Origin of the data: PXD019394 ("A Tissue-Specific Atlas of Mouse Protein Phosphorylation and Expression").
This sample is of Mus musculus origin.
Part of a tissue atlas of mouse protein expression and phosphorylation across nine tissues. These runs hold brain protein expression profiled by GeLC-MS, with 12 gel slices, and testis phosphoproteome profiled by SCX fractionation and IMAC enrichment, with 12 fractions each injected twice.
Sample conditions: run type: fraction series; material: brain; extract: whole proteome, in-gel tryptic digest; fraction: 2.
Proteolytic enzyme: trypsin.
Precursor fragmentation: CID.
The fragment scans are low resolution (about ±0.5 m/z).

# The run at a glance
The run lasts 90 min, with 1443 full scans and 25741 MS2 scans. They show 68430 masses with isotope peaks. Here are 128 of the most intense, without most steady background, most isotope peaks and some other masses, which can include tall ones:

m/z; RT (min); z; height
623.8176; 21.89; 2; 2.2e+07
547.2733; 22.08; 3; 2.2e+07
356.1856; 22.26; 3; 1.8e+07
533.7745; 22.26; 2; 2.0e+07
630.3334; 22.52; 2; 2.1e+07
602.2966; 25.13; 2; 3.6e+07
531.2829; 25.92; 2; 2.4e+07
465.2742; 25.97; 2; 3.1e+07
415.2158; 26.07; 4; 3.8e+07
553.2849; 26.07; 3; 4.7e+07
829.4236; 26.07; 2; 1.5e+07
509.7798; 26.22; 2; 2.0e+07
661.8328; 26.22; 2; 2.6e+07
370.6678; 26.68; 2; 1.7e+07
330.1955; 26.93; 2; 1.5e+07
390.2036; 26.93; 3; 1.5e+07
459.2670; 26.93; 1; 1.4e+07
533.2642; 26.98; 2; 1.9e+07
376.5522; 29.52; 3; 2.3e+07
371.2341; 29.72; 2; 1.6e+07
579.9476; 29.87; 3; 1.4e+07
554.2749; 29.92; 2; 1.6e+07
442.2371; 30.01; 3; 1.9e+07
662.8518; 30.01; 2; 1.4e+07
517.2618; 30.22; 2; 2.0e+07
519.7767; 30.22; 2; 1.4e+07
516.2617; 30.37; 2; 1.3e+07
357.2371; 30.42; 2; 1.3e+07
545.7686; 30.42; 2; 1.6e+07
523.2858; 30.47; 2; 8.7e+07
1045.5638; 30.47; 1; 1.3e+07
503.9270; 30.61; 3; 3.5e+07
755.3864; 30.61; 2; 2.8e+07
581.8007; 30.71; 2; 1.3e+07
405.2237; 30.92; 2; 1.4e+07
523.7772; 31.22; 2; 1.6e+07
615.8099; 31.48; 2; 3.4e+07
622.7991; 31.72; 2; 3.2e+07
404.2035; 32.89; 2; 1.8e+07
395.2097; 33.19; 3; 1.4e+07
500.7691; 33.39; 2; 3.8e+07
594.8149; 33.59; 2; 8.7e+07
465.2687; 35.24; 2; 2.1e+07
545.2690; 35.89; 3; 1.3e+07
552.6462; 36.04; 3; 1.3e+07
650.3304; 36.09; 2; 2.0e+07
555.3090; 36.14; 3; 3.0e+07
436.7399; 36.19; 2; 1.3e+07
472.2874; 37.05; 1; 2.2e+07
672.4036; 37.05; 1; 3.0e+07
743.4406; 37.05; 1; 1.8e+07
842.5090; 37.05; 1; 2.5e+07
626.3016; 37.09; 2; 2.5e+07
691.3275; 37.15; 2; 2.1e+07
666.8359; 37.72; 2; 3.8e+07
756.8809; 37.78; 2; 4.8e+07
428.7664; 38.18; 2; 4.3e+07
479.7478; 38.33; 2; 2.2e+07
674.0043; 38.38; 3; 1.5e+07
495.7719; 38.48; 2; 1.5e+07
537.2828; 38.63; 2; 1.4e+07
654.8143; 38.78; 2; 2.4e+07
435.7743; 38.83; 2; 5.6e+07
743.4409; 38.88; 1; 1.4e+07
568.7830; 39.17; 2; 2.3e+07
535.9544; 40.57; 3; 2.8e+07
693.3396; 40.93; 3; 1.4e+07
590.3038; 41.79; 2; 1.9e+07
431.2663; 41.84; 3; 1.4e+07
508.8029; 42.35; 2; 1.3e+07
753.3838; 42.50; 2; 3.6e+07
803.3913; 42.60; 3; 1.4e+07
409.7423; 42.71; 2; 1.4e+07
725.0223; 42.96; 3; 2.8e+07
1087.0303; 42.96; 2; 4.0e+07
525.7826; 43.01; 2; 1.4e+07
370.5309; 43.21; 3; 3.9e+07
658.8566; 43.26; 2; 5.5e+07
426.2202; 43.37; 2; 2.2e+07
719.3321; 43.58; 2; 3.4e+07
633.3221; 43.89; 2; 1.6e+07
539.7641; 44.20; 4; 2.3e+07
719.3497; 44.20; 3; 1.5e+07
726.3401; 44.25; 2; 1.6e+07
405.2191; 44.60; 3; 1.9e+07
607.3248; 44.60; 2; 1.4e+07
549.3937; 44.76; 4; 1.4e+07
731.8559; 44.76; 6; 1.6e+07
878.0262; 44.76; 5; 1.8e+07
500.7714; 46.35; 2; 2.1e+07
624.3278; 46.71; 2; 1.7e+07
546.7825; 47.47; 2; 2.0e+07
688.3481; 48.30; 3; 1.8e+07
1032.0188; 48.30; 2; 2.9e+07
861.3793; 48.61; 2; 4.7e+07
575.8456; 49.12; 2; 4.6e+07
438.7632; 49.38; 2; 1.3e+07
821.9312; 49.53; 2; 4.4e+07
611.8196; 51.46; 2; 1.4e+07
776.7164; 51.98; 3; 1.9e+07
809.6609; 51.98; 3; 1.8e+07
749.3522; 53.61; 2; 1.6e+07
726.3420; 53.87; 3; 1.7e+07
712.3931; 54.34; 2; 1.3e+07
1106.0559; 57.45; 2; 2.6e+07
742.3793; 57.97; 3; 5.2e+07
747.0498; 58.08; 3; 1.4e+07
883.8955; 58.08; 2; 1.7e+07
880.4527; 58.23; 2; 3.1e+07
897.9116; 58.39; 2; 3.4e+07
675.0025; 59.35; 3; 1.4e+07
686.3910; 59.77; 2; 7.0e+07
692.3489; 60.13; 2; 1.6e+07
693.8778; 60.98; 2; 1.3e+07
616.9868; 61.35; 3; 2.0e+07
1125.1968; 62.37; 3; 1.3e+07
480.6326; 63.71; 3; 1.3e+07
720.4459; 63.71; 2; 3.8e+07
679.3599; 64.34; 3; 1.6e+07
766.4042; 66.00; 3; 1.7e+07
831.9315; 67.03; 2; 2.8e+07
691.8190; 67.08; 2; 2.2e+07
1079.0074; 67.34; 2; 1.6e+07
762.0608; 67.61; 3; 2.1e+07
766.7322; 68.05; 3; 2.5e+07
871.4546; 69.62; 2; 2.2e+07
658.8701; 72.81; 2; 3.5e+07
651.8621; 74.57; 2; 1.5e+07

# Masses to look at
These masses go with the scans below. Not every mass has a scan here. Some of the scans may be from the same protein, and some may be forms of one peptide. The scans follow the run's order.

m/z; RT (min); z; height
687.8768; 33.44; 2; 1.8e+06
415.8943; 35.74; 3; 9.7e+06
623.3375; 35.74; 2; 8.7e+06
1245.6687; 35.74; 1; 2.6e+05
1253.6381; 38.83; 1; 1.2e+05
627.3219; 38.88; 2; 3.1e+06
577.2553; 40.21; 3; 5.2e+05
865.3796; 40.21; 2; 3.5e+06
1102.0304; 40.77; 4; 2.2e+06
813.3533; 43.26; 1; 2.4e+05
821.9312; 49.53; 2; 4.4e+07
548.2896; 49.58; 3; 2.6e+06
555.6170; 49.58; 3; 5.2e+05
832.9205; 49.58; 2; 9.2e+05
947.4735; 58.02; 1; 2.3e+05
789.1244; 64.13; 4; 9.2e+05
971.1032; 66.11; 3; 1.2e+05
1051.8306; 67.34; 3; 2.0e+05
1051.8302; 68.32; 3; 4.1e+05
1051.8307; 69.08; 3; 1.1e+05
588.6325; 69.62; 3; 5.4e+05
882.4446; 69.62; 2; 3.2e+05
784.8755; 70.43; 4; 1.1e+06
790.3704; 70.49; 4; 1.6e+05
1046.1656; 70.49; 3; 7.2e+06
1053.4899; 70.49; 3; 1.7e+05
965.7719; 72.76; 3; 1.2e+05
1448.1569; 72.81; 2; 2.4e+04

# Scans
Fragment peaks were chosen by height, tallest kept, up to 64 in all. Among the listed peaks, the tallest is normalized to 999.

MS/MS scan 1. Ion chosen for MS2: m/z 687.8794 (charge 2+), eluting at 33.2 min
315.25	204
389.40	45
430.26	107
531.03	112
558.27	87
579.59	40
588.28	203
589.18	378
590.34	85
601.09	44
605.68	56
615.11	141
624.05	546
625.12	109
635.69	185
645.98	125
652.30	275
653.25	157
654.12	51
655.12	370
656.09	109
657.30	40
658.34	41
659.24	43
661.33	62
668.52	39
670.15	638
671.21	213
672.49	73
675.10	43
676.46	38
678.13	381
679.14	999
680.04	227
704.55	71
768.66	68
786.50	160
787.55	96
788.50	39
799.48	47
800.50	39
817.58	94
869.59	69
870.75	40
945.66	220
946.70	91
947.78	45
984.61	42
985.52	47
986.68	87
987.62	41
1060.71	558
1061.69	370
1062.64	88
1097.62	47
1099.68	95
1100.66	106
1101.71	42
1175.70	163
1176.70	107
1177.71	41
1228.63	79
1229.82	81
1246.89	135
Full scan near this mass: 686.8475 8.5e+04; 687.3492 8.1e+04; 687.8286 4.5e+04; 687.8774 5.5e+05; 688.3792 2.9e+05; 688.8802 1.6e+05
Peak labels:
ion	m/z
y(3)	389.40
y(6)	704.55
y(7)	817.58
y(8)	945.66
y(9)	1060.71
y(9)++	531.03
y(10)	1175.70
y(11)++	624.05
b(3)	315.25
b(4)	430.26
b(5)	558.27
b(7)	786.50
b(9)	986.68
b(10)	1099.68
y(7)-H2O	799.48
b(8)-H2O	869.59
b(11)++ or y(11)-H2O++	615.11
p-H2O++	679.14
b(7) iso1	787.55
b(8)-H2O iso1	870.75
y(8) iso1	946.70
b(9) iso1	987.62
y(9) iso1	1061.69
y(10) iso1	1176.70
Leading candidate: KAN[Deamidated]DKLDTVLEK, 99%
Source protein: Microtubule-associated protein 2 (Map2, P20357)

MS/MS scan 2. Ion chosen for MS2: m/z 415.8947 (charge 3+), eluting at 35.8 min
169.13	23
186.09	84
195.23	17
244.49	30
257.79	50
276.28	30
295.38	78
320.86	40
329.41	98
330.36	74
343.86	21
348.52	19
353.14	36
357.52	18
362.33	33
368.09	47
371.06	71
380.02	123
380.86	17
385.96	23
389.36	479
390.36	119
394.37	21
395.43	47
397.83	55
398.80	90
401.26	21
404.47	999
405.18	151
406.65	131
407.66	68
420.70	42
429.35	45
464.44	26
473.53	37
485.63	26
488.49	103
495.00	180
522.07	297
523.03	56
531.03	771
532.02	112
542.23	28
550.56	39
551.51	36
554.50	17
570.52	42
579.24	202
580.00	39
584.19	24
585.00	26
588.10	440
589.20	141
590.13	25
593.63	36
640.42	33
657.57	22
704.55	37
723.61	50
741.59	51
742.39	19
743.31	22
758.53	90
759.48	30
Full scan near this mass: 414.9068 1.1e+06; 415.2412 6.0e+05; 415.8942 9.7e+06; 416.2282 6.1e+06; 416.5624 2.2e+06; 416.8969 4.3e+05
Compared with scan 1, the neutral mass is about 129.08 Da lighter. Recurring here: that scan's y(3), y(6) and y(9)++. Moved by the same mass: scan 1's b(3) to 186.09 (b(2) here).
Peak labels:
ion	m/z
y(2)	276.28
y(3)	389.36
y(4)	488.49
y(5)++	295.38
y(6)	704.55
y(8)++	473.53
y(9)++	531.03
y(10)++	588.10
b(2)	186.09
b(6)++	329.41
b(7)	758.53
b(7)++	380.02
y(9)-H2O++	522.07
y(3) iso1	390.36
b(7) iso1	759.48
Leading candidate: ANDKLDTVLEK, 99%
Source protein: Microtubule-associated protein 2 (Map2, P20357)

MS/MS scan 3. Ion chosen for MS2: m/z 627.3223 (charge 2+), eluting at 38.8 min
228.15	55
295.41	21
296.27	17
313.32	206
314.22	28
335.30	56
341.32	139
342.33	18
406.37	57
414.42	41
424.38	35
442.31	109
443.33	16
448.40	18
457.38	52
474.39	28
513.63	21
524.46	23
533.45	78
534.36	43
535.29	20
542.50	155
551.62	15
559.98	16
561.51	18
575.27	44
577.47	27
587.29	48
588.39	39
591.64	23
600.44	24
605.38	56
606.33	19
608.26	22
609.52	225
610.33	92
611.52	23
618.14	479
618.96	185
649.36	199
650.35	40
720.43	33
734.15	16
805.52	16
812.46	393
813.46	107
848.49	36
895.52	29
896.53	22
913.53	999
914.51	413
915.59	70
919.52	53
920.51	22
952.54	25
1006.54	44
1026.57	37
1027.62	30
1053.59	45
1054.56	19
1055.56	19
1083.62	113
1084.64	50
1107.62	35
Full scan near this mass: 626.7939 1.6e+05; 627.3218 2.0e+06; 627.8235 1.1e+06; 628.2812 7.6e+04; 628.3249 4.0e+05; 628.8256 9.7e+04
Peak labels:
ion	m/z
y(3)	335.30
y(4)	406.37
y(5)	534.36
y(6)	649.36
y(7)	812.46
y(8)	913.53
y(8)++	457.38
y(9)	1026.57
y(10)	1083.62
y(10)++	542.50
b(3)	228.15
b(4)	341.32
b(5)	442.31
b(6)	605.38
b(7)	720.43
b(8)	848.49
b(9)	919.52
b(10)	1006.54
b(11)	1107.62
y(8)-H2O	895.52
b(5)-H2O	424.38
b(6)-H2O	587.29
a(4)	313.32
a(5)	414.42
p-H2O++	618.14
b(5) iso1	443.33
y(5) iso1	535.29
b(6) iso1	606.33
y(6) iso1	650.35
y(7) iso1	813.46
y(8) iso1	914.51
b(9) iso1	920.51
y(9) iso1	1027.62
y(10) iso1	1084.64
Leading candidate: GLGITYDQASTK, 99%
Source protein: Microtubule-associated protein 2 (Map2, P20357)

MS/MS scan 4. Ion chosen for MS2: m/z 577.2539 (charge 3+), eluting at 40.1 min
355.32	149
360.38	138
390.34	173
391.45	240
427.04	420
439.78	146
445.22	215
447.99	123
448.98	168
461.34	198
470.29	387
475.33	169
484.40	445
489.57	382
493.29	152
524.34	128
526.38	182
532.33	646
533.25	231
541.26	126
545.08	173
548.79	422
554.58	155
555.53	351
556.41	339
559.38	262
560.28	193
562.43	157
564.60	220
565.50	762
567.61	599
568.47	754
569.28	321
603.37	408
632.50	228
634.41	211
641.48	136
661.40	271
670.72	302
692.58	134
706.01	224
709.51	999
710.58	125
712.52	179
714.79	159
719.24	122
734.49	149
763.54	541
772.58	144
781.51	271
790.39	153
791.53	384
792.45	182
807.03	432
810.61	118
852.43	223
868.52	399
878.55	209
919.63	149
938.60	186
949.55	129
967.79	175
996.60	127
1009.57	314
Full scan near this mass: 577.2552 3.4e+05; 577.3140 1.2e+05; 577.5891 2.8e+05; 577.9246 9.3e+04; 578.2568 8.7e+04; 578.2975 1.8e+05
Peak labels:
ion	m/z
y(4)	390.34
y(5)	489.57
y(6)	603.37
y(7)	734.49
y(8)	791.53
y(9)	878.55
y(9)++	439.78
y(10)	949.55
y(10)++	475.33
y(11)++	548.79
y(13)++	641.48
y(15)++	772.58
b(6)	634.41
b(7)	781.51
b(8)	852.43
b(8)++	427.04
b(9)++	470.29
b(10)	996.60
b(11)++	564.60
b(11)-H2O++	555.53
Leading candidate: VSDFGQM[Oxidation]ASGMNVDAGK, 99%
Source protein: Microtubule-associated protein 2 (Map2, P20357)

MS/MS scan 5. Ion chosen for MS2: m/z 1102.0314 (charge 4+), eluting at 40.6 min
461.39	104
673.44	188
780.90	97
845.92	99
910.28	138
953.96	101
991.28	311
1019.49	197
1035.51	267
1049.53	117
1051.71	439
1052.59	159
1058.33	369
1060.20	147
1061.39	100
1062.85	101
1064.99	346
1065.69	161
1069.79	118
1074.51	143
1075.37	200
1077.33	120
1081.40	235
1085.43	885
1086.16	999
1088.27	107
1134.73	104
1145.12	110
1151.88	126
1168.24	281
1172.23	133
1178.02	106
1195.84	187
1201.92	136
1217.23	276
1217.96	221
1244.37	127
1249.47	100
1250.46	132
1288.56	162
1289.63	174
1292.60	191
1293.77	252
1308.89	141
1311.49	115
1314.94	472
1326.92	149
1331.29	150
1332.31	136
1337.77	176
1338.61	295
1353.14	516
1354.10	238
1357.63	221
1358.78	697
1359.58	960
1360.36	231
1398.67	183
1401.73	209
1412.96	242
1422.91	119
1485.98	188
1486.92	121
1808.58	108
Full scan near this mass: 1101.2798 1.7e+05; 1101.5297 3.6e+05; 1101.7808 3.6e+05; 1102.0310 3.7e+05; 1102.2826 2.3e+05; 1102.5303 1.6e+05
Peak labels:
ion	m/z
y(4)	461.39
y(6)	673.44
y(22)++	1249.47
y(23)++	1292.60
y(26)++	1485.98
y(26)+++	991.28
y(29)+++	1086.16
y(33)+++	1250.46
y(36)+++	1358.78
b(14)++	780.90
b(16)++	910.28
b(35)+++	1314.94
b(25)++ or y(25)-H2O++	1412.96
Leading candidate: VTKPDLVHQEAVDKEESYESSGEHESLTM[Oxidation]ESLKPDEGKK selected as M+3, 60%; alternatively VTKPDLVHQ[Deamidated]EAVDKEESYESSGEHESLTM[Oxidation]ESLKPDEGKK selected as M+2, 30%
A deamidated peptide is hard to tell from a heavier isotope of the unmodified one.
Source protein: Microtubule-associated protein 2 (Map2, P20357)

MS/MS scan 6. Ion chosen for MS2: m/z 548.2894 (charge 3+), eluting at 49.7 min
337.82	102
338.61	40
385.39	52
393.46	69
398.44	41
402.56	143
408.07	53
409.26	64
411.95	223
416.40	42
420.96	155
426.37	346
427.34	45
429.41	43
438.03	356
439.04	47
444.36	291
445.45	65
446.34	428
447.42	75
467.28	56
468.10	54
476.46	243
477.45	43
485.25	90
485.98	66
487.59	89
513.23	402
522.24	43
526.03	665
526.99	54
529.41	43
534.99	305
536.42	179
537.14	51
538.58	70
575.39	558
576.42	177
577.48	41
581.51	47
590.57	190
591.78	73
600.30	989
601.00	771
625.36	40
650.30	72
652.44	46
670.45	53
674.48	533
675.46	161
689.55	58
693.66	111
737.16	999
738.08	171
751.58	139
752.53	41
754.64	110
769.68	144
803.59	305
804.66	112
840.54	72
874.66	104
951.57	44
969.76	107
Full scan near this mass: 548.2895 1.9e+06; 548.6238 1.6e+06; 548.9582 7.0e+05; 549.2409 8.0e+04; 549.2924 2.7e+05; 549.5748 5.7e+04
Peak labels:
ion	m/z
y(4)	446.34
y(5)	575.39
y(6)	674.48
y(6)++	337.82
y(7)	803.59
y(7)++	402.56
y(8)	874.66
y(8)++	438.03
y(9)++	487.59
y(11)++	600.30
y(13)++	693.66
y(14)++	737.16
b(5)	444.36
b(7)	670.45
b(8)++	385.39
b(9)	840.54
b(9)++	420.96
b(10)++	485.25
b(11)++	534.99
b(5)-H2O	426.37
b(7)-H2O	652.44
b(9)-H2O++	411.95
b(10)-H2O	951.57
b(10)-H2O++	476.46
b(11)-H2O++	526.03
b(12)-H2O++	590.57
b(5)-H2O iso1	427.34
b(5) iso1	445.45
y(4) iso1	447.42
y(5) iso1	576.42
y(6) iso1	675.46
y(7) iso1	804.66
Leading candidate: GLSSVPEVAEVEPTTK, 99%
Source protein: Microtubule-associated protein 2 (Map2, P20357)

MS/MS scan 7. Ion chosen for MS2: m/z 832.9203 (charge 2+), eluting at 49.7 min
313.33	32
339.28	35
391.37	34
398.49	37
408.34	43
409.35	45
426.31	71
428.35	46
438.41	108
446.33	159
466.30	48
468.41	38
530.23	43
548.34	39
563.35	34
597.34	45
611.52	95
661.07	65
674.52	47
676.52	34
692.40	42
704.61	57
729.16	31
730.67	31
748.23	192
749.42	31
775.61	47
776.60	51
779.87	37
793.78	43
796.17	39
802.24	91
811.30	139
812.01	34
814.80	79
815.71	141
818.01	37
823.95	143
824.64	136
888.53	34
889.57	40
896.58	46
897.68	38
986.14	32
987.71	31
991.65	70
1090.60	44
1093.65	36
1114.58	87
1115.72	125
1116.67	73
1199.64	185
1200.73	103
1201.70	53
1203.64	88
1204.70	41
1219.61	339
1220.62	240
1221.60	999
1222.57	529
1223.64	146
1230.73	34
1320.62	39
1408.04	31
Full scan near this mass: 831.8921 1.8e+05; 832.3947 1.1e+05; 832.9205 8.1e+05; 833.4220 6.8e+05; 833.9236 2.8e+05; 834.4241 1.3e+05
Against scan 6, this peptide measures about 21.98 Da heavier. Shared peaks include that scan's y(4) and y(6). Shifted by that mass, divided by the ion's charge: that scan's y(8) to 896.58, y(11)++ to 611.52, y(13)++ to 704.61, y(14)++ to 748.23.
Peak labels:
ion	m/z
y(4)	446.33
y(6)	674.52
y(8)	896.58
y(11)	1221.60
y(11)++	611.52
y(12)	1320.62
y(12)++	661.07
y(13)++	704.61
y(14)++	748.23
b(10)	991.65
b(11)	1090.60
b(12)	1219.61
y(4)-H2O	428.35
y(11)-H2O	1203.64
b(5)-H2O	426.31
p-H2O++	823.95
b(12) iso1	1220.62
y(11) iso1	1222.57
Leading candidate: GLSSVPEVAEVEPTTK, carrying a sodium ion in place of a proton (+21.982 Da) at an undetermined site, 90%
Source protein: Microtubule-associated protein 2 (Map2, P20357)

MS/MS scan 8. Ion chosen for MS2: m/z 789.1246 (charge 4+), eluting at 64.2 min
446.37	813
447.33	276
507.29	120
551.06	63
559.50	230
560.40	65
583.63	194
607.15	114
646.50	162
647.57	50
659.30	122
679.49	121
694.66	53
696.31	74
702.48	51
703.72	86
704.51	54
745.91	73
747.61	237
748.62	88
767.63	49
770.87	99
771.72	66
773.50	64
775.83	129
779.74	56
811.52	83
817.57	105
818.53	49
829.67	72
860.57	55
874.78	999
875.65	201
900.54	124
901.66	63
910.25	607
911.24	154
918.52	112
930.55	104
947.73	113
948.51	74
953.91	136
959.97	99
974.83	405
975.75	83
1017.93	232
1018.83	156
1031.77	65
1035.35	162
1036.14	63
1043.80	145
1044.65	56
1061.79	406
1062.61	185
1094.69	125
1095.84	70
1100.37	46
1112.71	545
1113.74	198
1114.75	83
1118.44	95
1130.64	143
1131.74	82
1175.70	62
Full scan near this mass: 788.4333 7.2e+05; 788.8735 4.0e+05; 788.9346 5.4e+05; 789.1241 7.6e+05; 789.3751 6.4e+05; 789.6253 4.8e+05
Peak labels:
ion	m/z
y(16)++	874.78
y(17)++	910.25
y(17)+++	607.15
y(18)++	974.83
y(19)++	1017.93
y(20)++	1061.79
b(8)	918.52
b(8)-H2O	900.54
b(10) or y(21)++	1118.44
b(8)-H2O iso1	901.66
Leading candidate: FEVAQELTLSSEAPQEADSFM[Oxidation]GVESGHIK selected as M+1, 80%; alternatively FEVAQELTLSSEAPQ[Deamidated]EADSFM[Oxidation]GVESGHIK, 5%
A deamidated peptide is hard to tell from a heavier isotope of the unmodified one.
Source protein: Microtubule-associated protein 2 (Map2, P20357)

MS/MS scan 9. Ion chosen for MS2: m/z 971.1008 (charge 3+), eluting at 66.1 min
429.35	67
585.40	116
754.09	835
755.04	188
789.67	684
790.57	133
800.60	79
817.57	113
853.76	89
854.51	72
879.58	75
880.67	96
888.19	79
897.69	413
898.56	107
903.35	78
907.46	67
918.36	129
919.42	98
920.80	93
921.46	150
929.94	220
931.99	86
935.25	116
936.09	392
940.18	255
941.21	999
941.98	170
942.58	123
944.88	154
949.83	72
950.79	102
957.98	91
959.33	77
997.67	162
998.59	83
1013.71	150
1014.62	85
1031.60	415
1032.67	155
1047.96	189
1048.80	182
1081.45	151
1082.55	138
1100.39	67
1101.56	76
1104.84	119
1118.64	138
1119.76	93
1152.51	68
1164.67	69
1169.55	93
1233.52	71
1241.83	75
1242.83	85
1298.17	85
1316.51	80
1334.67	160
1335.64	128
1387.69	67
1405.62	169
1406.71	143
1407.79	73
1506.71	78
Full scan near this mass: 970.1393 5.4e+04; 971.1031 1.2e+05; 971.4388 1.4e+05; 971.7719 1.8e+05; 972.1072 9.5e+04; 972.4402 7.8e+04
Peak labels:
ion	m/z
y(6)	585.40
y(8)	879.58
y(10)	1081.45
y(11)	1152.51
y(14)	1506.71
y(14)++	754.09
y(15)++	789.67
y(16)++	853.76
y(17)++	897.69
y(18)++	941.21
y(19)++	997.67
y(20)++	1047.96
y(21)++	1104.84
b(7)	817.57
b(8)	918.36
b(9)	1031.60
b(10)	1118.64
b(12)	1334.67
b(13)	1405.62
b(16)++	880.67
y(18)-H2O++	931.99
b(10)-NH3	1101.56
b(13)-H2O	1387.69
b(9) iso1	1032.67
b(10) iso1	1119.76
b(12) iso1	1335.64
b(13) iso1	1406.71
Leading candidate: FEVAQELTLSSEAPQEADSFM[Oxidation]GVESGH, 99%
Source protein: Microtubule-associated protein 2 (Map2, P20357)

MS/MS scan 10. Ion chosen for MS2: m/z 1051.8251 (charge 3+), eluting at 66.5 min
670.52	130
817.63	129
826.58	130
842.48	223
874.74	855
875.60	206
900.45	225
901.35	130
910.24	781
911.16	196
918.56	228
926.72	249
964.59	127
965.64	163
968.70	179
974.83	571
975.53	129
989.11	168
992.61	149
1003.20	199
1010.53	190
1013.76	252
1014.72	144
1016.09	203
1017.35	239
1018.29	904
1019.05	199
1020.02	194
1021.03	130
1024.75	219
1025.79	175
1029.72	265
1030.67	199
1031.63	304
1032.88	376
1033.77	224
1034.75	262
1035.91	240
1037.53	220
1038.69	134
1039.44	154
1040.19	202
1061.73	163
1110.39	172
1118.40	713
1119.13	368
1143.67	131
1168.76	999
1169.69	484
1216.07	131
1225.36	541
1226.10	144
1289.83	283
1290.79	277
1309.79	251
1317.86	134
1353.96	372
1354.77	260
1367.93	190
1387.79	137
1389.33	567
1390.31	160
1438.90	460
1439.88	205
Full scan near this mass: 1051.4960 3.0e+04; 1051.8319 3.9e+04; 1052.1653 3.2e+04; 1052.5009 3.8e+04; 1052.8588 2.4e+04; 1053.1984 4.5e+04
Compared with scan 9, the neutral mass is about 242.17 Da heavier. The peaks in common include that scan's b(8) and b(9). Moved by the same mass, divided by the ion's charge: that scan's y(14)++ to 874.74 (y(16)++ here), y(16)++ to 974.83 (y(18)++ here).
Peak labels:
ion	m/z
y(6)	670.52
y(16)++	874.74
y(17)++	910.24
y(18)++	974.83
y(23)++	1225.36
y(25)++	1353.96
b(8)	918.56
b(9)	1031.63
b(8)-H2O	900.45
b(13)-H2O	1387.79
y(8) or y(15)++	826.58
y(21)++ or b(10)	1118.40
b(27)-H2O++ or y(27)++	1438.90
b(8)-H2O iso1	901.35
Leading candidate: FEVAQELTLSSEAPQ[Deamidated]EADSFM[Oxidation]GVESGHIK, 70%; alternatively FEVAQELTLSSEAPQEADSFM[Oxidation]GVESGHIK selected as M+1, 15%
A deamidated peptide is hard to tell from a heavier isotope of the unmodified one.
Source protein: Microtubule-associated protein 2 (Map2, P20357)

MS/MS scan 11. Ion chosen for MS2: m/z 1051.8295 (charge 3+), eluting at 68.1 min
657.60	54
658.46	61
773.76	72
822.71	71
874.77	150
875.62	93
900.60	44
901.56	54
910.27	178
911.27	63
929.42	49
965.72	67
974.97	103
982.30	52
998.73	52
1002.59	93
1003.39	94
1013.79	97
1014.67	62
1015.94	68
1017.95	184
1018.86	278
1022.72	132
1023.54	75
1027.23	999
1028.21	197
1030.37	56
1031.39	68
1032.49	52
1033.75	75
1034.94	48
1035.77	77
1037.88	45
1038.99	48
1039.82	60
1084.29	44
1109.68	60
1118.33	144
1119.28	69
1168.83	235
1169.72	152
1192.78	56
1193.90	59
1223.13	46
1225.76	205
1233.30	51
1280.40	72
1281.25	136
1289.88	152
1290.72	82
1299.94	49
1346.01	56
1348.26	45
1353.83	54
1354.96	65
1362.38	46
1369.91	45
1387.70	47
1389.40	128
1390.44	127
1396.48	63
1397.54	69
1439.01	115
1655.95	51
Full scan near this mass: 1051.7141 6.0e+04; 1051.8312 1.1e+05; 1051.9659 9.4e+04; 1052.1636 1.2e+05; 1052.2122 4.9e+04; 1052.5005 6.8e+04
Peak labels:
ion	m/z
y(16)++	874.77
y(17)++	910.27
y(19)++	1017.95
y(22)++	1168.83
y(24)++	1289.88
y(25)++	1353.83
y(26)++	1389.40
y(27)++	1439.01
y(28)+++	1002.59
b(9)	1031.39
b(13)-H2O	1387.70
y(21)++ or b(10)	1118.33
b(9) iso1	1032.49
Leading candidate: FEVAQELTLSSEAPQEADSFM[Oxidation]GVESGHIK selected as M+1, 40%; alternatively FEVAQELTLSSEAPQ[Deamidated]EADSFM[Oxidation]GVESGHIK, 35%
A deamidated peptide is hard to tell from a heavier isotope of the unmodified one.
Source protein: Microtubule-associated protein 2 (Map2, P20357), if the peptide is right

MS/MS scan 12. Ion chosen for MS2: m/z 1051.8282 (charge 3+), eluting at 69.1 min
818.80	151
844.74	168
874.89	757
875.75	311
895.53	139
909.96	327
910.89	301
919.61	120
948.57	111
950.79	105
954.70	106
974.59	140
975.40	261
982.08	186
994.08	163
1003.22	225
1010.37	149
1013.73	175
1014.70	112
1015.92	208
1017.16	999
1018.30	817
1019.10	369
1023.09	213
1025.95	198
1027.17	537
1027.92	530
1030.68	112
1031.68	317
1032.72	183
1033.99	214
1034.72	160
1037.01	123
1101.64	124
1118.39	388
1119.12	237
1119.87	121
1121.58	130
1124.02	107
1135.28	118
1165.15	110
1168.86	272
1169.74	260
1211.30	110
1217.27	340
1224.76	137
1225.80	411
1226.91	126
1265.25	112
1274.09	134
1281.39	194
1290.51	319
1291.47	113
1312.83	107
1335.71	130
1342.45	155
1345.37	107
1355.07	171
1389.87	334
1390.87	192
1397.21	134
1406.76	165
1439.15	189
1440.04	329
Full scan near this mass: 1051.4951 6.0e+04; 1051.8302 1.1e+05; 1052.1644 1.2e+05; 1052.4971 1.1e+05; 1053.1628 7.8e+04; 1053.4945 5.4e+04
Peak labels:
ion	m/z
y(16)++	874.89
y(17)++	909.96
y(21)++	1118.39
y(22)++	1168.86
y(26)++	1389.87
b(12)	1335.71
b(13)	1406.76
b(10)-H2O	1101.64
Leading candidate: FEVAQ[Deamidated]ELTLSSEAPQEADSFM[Oxidation]GVESGHIK, 45%; alternatively FEVAQELTLSSEAPQ[Deamidated]EADSFM[Oxidation]GVESGHIK, 5%; alternatively FEVAQELTLSSEAPQEADSFM[Oxidation]GVESGHIK selected as M+1, 5%
Source protein: Microtubule-associated protein 2 (Map2, P20357), if the peptide is right

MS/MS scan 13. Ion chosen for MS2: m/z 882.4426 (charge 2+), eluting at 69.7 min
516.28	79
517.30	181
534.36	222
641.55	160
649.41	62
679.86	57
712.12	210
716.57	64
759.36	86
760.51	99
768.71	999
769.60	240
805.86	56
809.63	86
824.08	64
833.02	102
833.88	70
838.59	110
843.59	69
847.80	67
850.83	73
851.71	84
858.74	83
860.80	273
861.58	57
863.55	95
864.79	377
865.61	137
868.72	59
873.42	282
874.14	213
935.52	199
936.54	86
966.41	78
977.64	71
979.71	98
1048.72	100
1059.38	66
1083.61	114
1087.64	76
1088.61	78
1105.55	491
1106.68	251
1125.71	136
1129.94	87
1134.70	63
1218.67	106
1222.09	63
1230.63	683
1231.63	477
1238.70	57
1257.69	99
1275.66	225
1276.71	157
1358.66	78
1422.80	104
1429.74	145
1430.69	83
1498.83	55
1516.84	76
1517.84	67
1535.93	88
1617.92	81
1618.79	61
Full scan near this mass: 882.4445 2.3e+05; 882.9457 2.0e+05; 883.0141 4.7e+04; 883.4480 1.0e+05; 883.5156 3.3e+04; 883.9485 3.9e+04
Compared with scan 3, the neutral mass is about 510.24 Da heavier. Recurring here: scan 3's y(5). Shifted by that mass: scan 3's b(7) to 1230.63 (b(11) here), b(8) to 1358.66 (b(12) here), b(9) to 1429.74 (b(13) here), b(10) to 1516.84 (b(14) here), b(11) to 1617.92 (b(15) here).
Peak labels:
ion	m/z
y(5)	534.36
y(8)	935.52
y(10)	1105.55
y(11)	1218.67
y(12)	1275.66
y(13)	1422.80
y(13)++	712.12
y(14)	1535.93
y(14)++	768.71
y(15)++	833.02
b(7)	716.57
b(11)	1230.63
b(12)	1358.66
b(13)	1429.74
b(14)	1516.84
b(15)	1617.92
y(5)-H2O	516.28
y(5)-NH3	517.30
y(10)-H2O	1087.64
y(10)-NH3	1088.61
y(12)-H2O	1257.69
y(15)-H2O++	824.08
b(6)-H2O	641.55
b(14)-H2O	1498.83
p-H2O++	873.42
y(8) iso1	936.54
y(10) iso1	1106.68
b(11) iso1	1231.63
y(12) iso1	1276.71
b(13) iso1	1430.69
b(15) iso1	1618.79
Leading candidate: VELFGLGITYDQASTK and a sodium ion in place of a proton (+21.982 Da), position not fixed by the fragments, 90%
Source protein: Microtubule-associated protein 2 (Map2, P20357)

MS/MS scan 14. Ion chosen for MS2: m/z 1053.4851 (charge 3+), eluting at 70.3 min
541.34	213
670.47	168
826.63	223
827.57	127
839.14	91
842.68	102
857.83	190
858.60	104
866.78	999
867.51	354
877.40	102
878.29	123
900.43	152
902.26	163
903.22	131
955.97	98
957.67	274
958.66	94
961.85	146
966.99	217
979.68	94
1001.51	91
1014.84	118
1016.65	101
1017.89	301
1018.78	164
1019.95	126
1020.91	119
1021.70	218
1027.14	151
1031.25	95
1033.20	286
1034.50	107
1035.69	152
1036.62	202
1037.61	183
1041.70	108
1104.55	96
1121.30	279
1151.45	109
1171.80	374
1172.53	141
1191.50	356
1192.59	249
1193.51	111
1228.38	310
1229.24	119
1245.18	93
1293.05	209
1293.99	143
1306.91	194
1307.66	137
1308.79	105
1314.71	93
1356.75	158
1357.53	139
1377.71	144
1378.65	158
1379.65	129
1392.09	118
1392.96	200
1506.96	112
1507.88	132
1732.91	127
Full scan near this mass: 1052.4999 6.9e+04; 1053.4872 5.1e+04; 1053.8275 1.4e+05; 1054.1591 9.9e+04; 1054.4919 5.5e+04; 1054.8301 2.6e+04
Compared with scan 9, this peptide measures about 247.15 Da heavier. Moved by the same mass, divided by the ion's charge: scan 9's y(19)++ to 1121.30 (y(21)++ here), y(20)++ to 1171.80 (y(22)++ here), y(21)++ to 1228.38 (y(23)++ here).
Peak labels:
ion	m/z
y(5)	541.34
y(6)	670.47
y(8)	826.63
y(9)	957.67
y(10)	1104.55
y(11)	1191.50
y(12)	1306.91
y(13)	1377.71
y(16)++	866.78
y(17)++	902.26
y(21)++	1121.30
y(22)++	1171.80
y(23)++	1228.38
y(24)++	1293.05
y(27)+++	961.85
b(23)++	1245.18
b(12) or y(25)++	1356.75
y(8) iso1	827.57
y(9) iso1	958.66
y(11) iso1	1192.59
Leading candidate: FEVAQELTLSSEAPQEADSFMGVESGHIK plus a sodium ion in place of a proton (+21.982 Da), site not determined, 90%
Source protein: Microtubule-associated protein 2 (Map2, P20357)

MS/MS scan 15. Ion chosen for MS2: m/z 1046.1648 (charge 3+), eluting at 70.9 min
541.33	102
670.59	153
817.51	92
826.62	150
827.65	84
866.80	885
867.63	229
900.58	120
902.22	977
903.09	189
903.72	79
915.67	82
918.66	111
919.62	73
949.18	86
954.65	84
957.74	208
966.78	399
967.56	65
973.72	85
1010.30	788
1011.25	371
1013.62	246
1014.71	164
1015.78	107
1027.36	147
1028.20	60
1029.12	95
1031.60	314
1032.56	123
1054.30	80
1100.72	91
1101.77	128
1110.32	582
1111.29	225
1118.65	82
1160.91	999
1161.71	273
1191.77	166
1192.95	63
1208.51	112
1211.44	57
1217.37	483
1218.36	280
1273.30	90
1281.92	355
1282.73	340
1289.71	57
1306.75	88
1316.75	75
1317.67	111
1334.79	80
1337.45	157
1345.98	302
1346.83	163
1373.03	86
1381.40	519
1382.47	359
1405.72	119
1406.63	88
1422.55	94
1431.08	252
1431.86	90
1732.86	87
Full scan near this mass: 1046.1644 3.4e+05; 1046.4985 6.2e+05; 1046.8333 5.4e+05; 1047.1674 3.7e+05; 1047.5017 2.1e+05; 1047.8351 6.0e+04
Against scan 14, the neutral mass is about 21.96 Da lighter. The peaks in common include scan 14's y(5), y(6), y(8), y(11), y(12), y(16)++ and y(17)++. Moved by the same mass, divided by the ion's charge: scan 14's y(21)++ to 1110.32, y(22)++ to 1160.91, y(23)++ to 1217.37, y(24)++ to 1281.92.
Peak labels:
ion	m/z
y(5)	541.33
y(6)	670.59
y(8)	826.62
y(11)	1191.77
y(12)	1306.75
y(16)++	866.80
y(17)++	902.22
y(18)++	966.78
y(19)++	1010.30
y(21)++	1110.32
y(22)++	1160.91
y(23)++	1217.37
y(24)++	1281.92
y(25)++	1345.98
y(26)++	1381.40
y(27)++	1431.08
b(7)	817.51
b(8)	918.66
b(9)	1031.60
b(10)	1118.65
b(12)	1334.79
b(13)	1405.72
b(18)++	973.72
b(8)-H2O	900.58
b(9)-H2O	1013.62
b(10)-H2O	1100.72
b(12)-H2O	1316.75
b(12)-NH3	1317.67
y(9) or y(18)-H2O++	957.74
y(8) iso1	827.65
b(8) iso1	919.62
b(9)-H2O iso1	1014.71
b(9) iso1	1032.56
y(11) iso1	1192.95
b(13) iso1	1406.63
Leading candidate: FEVAQELTLSSEAPQEADSFMGVESGHIK, 99%
Source protein: Microtubule-associated protein 2 (Map2, P20357)

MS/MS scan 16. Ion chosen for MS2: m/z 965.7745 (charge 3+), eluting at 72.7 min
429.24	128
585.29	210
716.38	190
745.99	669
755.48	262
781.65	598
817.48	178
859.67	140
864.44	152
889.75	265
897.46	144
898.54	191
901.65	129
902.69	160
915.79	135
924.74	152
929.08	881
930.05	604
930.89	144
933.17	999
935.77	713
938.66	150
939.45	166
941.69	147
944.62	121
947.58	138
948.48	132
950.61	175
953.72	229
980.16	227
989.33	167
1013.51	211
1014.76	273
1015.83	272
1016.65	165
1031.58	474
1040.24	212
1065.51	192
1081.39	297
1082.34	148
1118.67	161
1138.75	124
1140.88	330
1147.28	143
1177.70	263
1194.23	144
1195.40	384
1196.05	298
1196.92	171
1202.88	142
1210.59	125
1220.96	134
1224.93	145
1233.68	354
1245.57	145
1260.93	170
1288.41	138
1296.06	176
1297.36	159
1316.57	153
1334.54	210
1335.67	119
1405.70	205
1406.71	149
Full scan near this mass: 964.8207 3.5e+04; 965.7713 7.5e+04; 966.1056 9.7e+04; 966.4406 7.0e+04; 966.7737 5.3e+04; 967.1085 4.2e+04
Against scan 9, the neutral mass is about 15.98 Da lighter. Shared peaks include scan 9's b(7), b(9), b(10), b(13) and y(6). Shifted by that mass, divided by the ion's charge: that scan's y(10) to 1065.51, y(14)++ to 745.99, y(15)++ to 781.65, y(18)++ to 933.17, y(20)++ to 1040.24.
Peak labels:
ion	m/z
y(4)	429.24
y(6)	585.29
y(7)	716.38
y(10)	1065.51
y(14)++	745.99
y(15)++	781.65
y(18)++	933.17
y(20)++	1040.24
y(24)++	1260.93
b(7)	817.48
b(9)	1031.58
b(10)	1118.67
b(13)	1405.70
b(9)-H2O	1013.51
b(21)-H2O++	1147.28
b(13) iso1	1406.71
Leading candidate: FEVAQELTLSSEAPQEADSFMGVESGH, 99%
Source protein: Microtubule-associated protein 2 (Map2, P20357)

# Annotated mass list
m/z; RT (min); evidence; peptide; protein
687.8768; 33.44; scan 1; KAN[Deamidated]DKLDTVLEK; Map2
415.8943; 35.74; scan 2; ANDKLDTVLEK; Map2
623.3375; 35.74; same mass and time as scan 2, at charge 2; ANDKLDTVLEK; Map2
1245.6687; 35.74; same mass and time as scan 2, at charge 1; ANDKLDTVLEK; Map2
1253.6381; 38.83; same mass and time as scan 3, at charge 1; GLGITYDQASTK; Map2
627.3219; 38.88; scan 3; GLGITYDQASTK; Map2
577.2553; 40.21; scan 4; VSDFGQM[Oxidation]ASGMNVDAGK; Map2
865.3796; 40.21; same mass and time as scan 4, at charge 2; VSDFGQM[Oxidation]ASGMNVDAGK; Map2
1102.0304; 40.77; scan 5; VTKPDLVHQEAVDKEESYESSGEHESLTM[Oxidation]ESLKPDEGKK selected as M+3 (uncertain); Map2
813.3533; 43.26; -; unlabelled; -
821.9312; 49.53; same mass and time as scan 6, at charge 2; GLSSVPEVAEVEPTTK; Map2
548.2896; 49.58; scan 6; GLSSVPEVAEVEPTTK; Map2
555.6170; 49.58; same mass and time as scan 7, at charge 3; GLSSVPEVAEVEPTTK and a sodium ion in place of a proton (+21.982 Da), position not fixed by the fragments; Map2
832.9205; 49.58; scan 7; GLSSVPEVAEVEPTTK + a sodium ion in place of a proton (+21.982 Da) (site open); Map2
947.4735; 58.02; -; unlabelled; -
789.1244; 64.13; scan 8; FEVAQELTLSSEAPQEADSFM[Oxidation]GVESGHIK selected as M+1 (uncertain); Map2
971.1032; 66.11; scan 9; FEVAQELTLSSEAPQEADSFM[Oxidation]GVESGH; Map2
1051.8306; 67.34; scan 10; FEVAQELTLSSEAPQ[Deamidated]EADSFM[Oxidation]GVESGHIK (uncertain); Map2
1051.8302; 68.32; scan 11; FEVAQELTLSSEAPQEADSFM[Oxidation]GVESGHIK selected as M+1 (only a guess); Map2, if the peptide is right
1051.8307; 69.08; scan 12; FEVAQ[Deamidated]ELTLSSEAPQEADSFM[Oxidation]GVESGHIK (only a guess); Map2, if the peptide is right
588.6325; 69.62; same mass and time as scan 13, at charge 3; VELFGLGITYDQASTK with a sodium ion in place of a proton (+21.982 Da) (unlocalised); Map2
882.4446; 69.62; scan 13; VELFGLGITYDQASTK + a sodium ion in place of a proton (+21.982 Da) (site open); Map2
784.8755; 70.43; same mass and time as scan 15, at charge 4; FEVAQELTLSSEAPQEADSFMGVESGHIK; Map2
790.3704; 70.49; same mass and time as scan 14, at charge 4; FEVAQELTLSSEAPQEADSFMGVESGHIK, carrying a sodium ion in place of a proton (+21.982 Da) at an undetermined site; Map2
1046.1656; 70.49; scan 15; FEVAQELTLSSEAPQEADSFMGVESGHIK; Map2
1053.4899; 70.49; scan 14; FEVAQELTLSSEAPQEADSFMGVESGHIK, carrying a sodium ion in place of a proton (+21.982 Da) at an undetermined site; Map2
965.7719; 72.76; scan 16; FEVAQELTLSSEAPQEADSFMGVESGH; Map2
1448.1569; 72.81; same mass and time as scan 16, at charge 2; FEVAQELTLSSEAPQEADSFMGVESGH; Map2

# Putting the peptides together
- Scans 1, 2, 3, 4, 5, 6, 7, 8, 9, 10, 13, 14, 15 and 16: 9 peptides of Microtubule-associated protein 2 (Map2, P20357). These scans cover residues 957-968, 989-1004, 1020-1035, 1056-1072, 1078-1106 and 1120-1158 of its 1828 residues. Scans 11 and 12 may belong here too.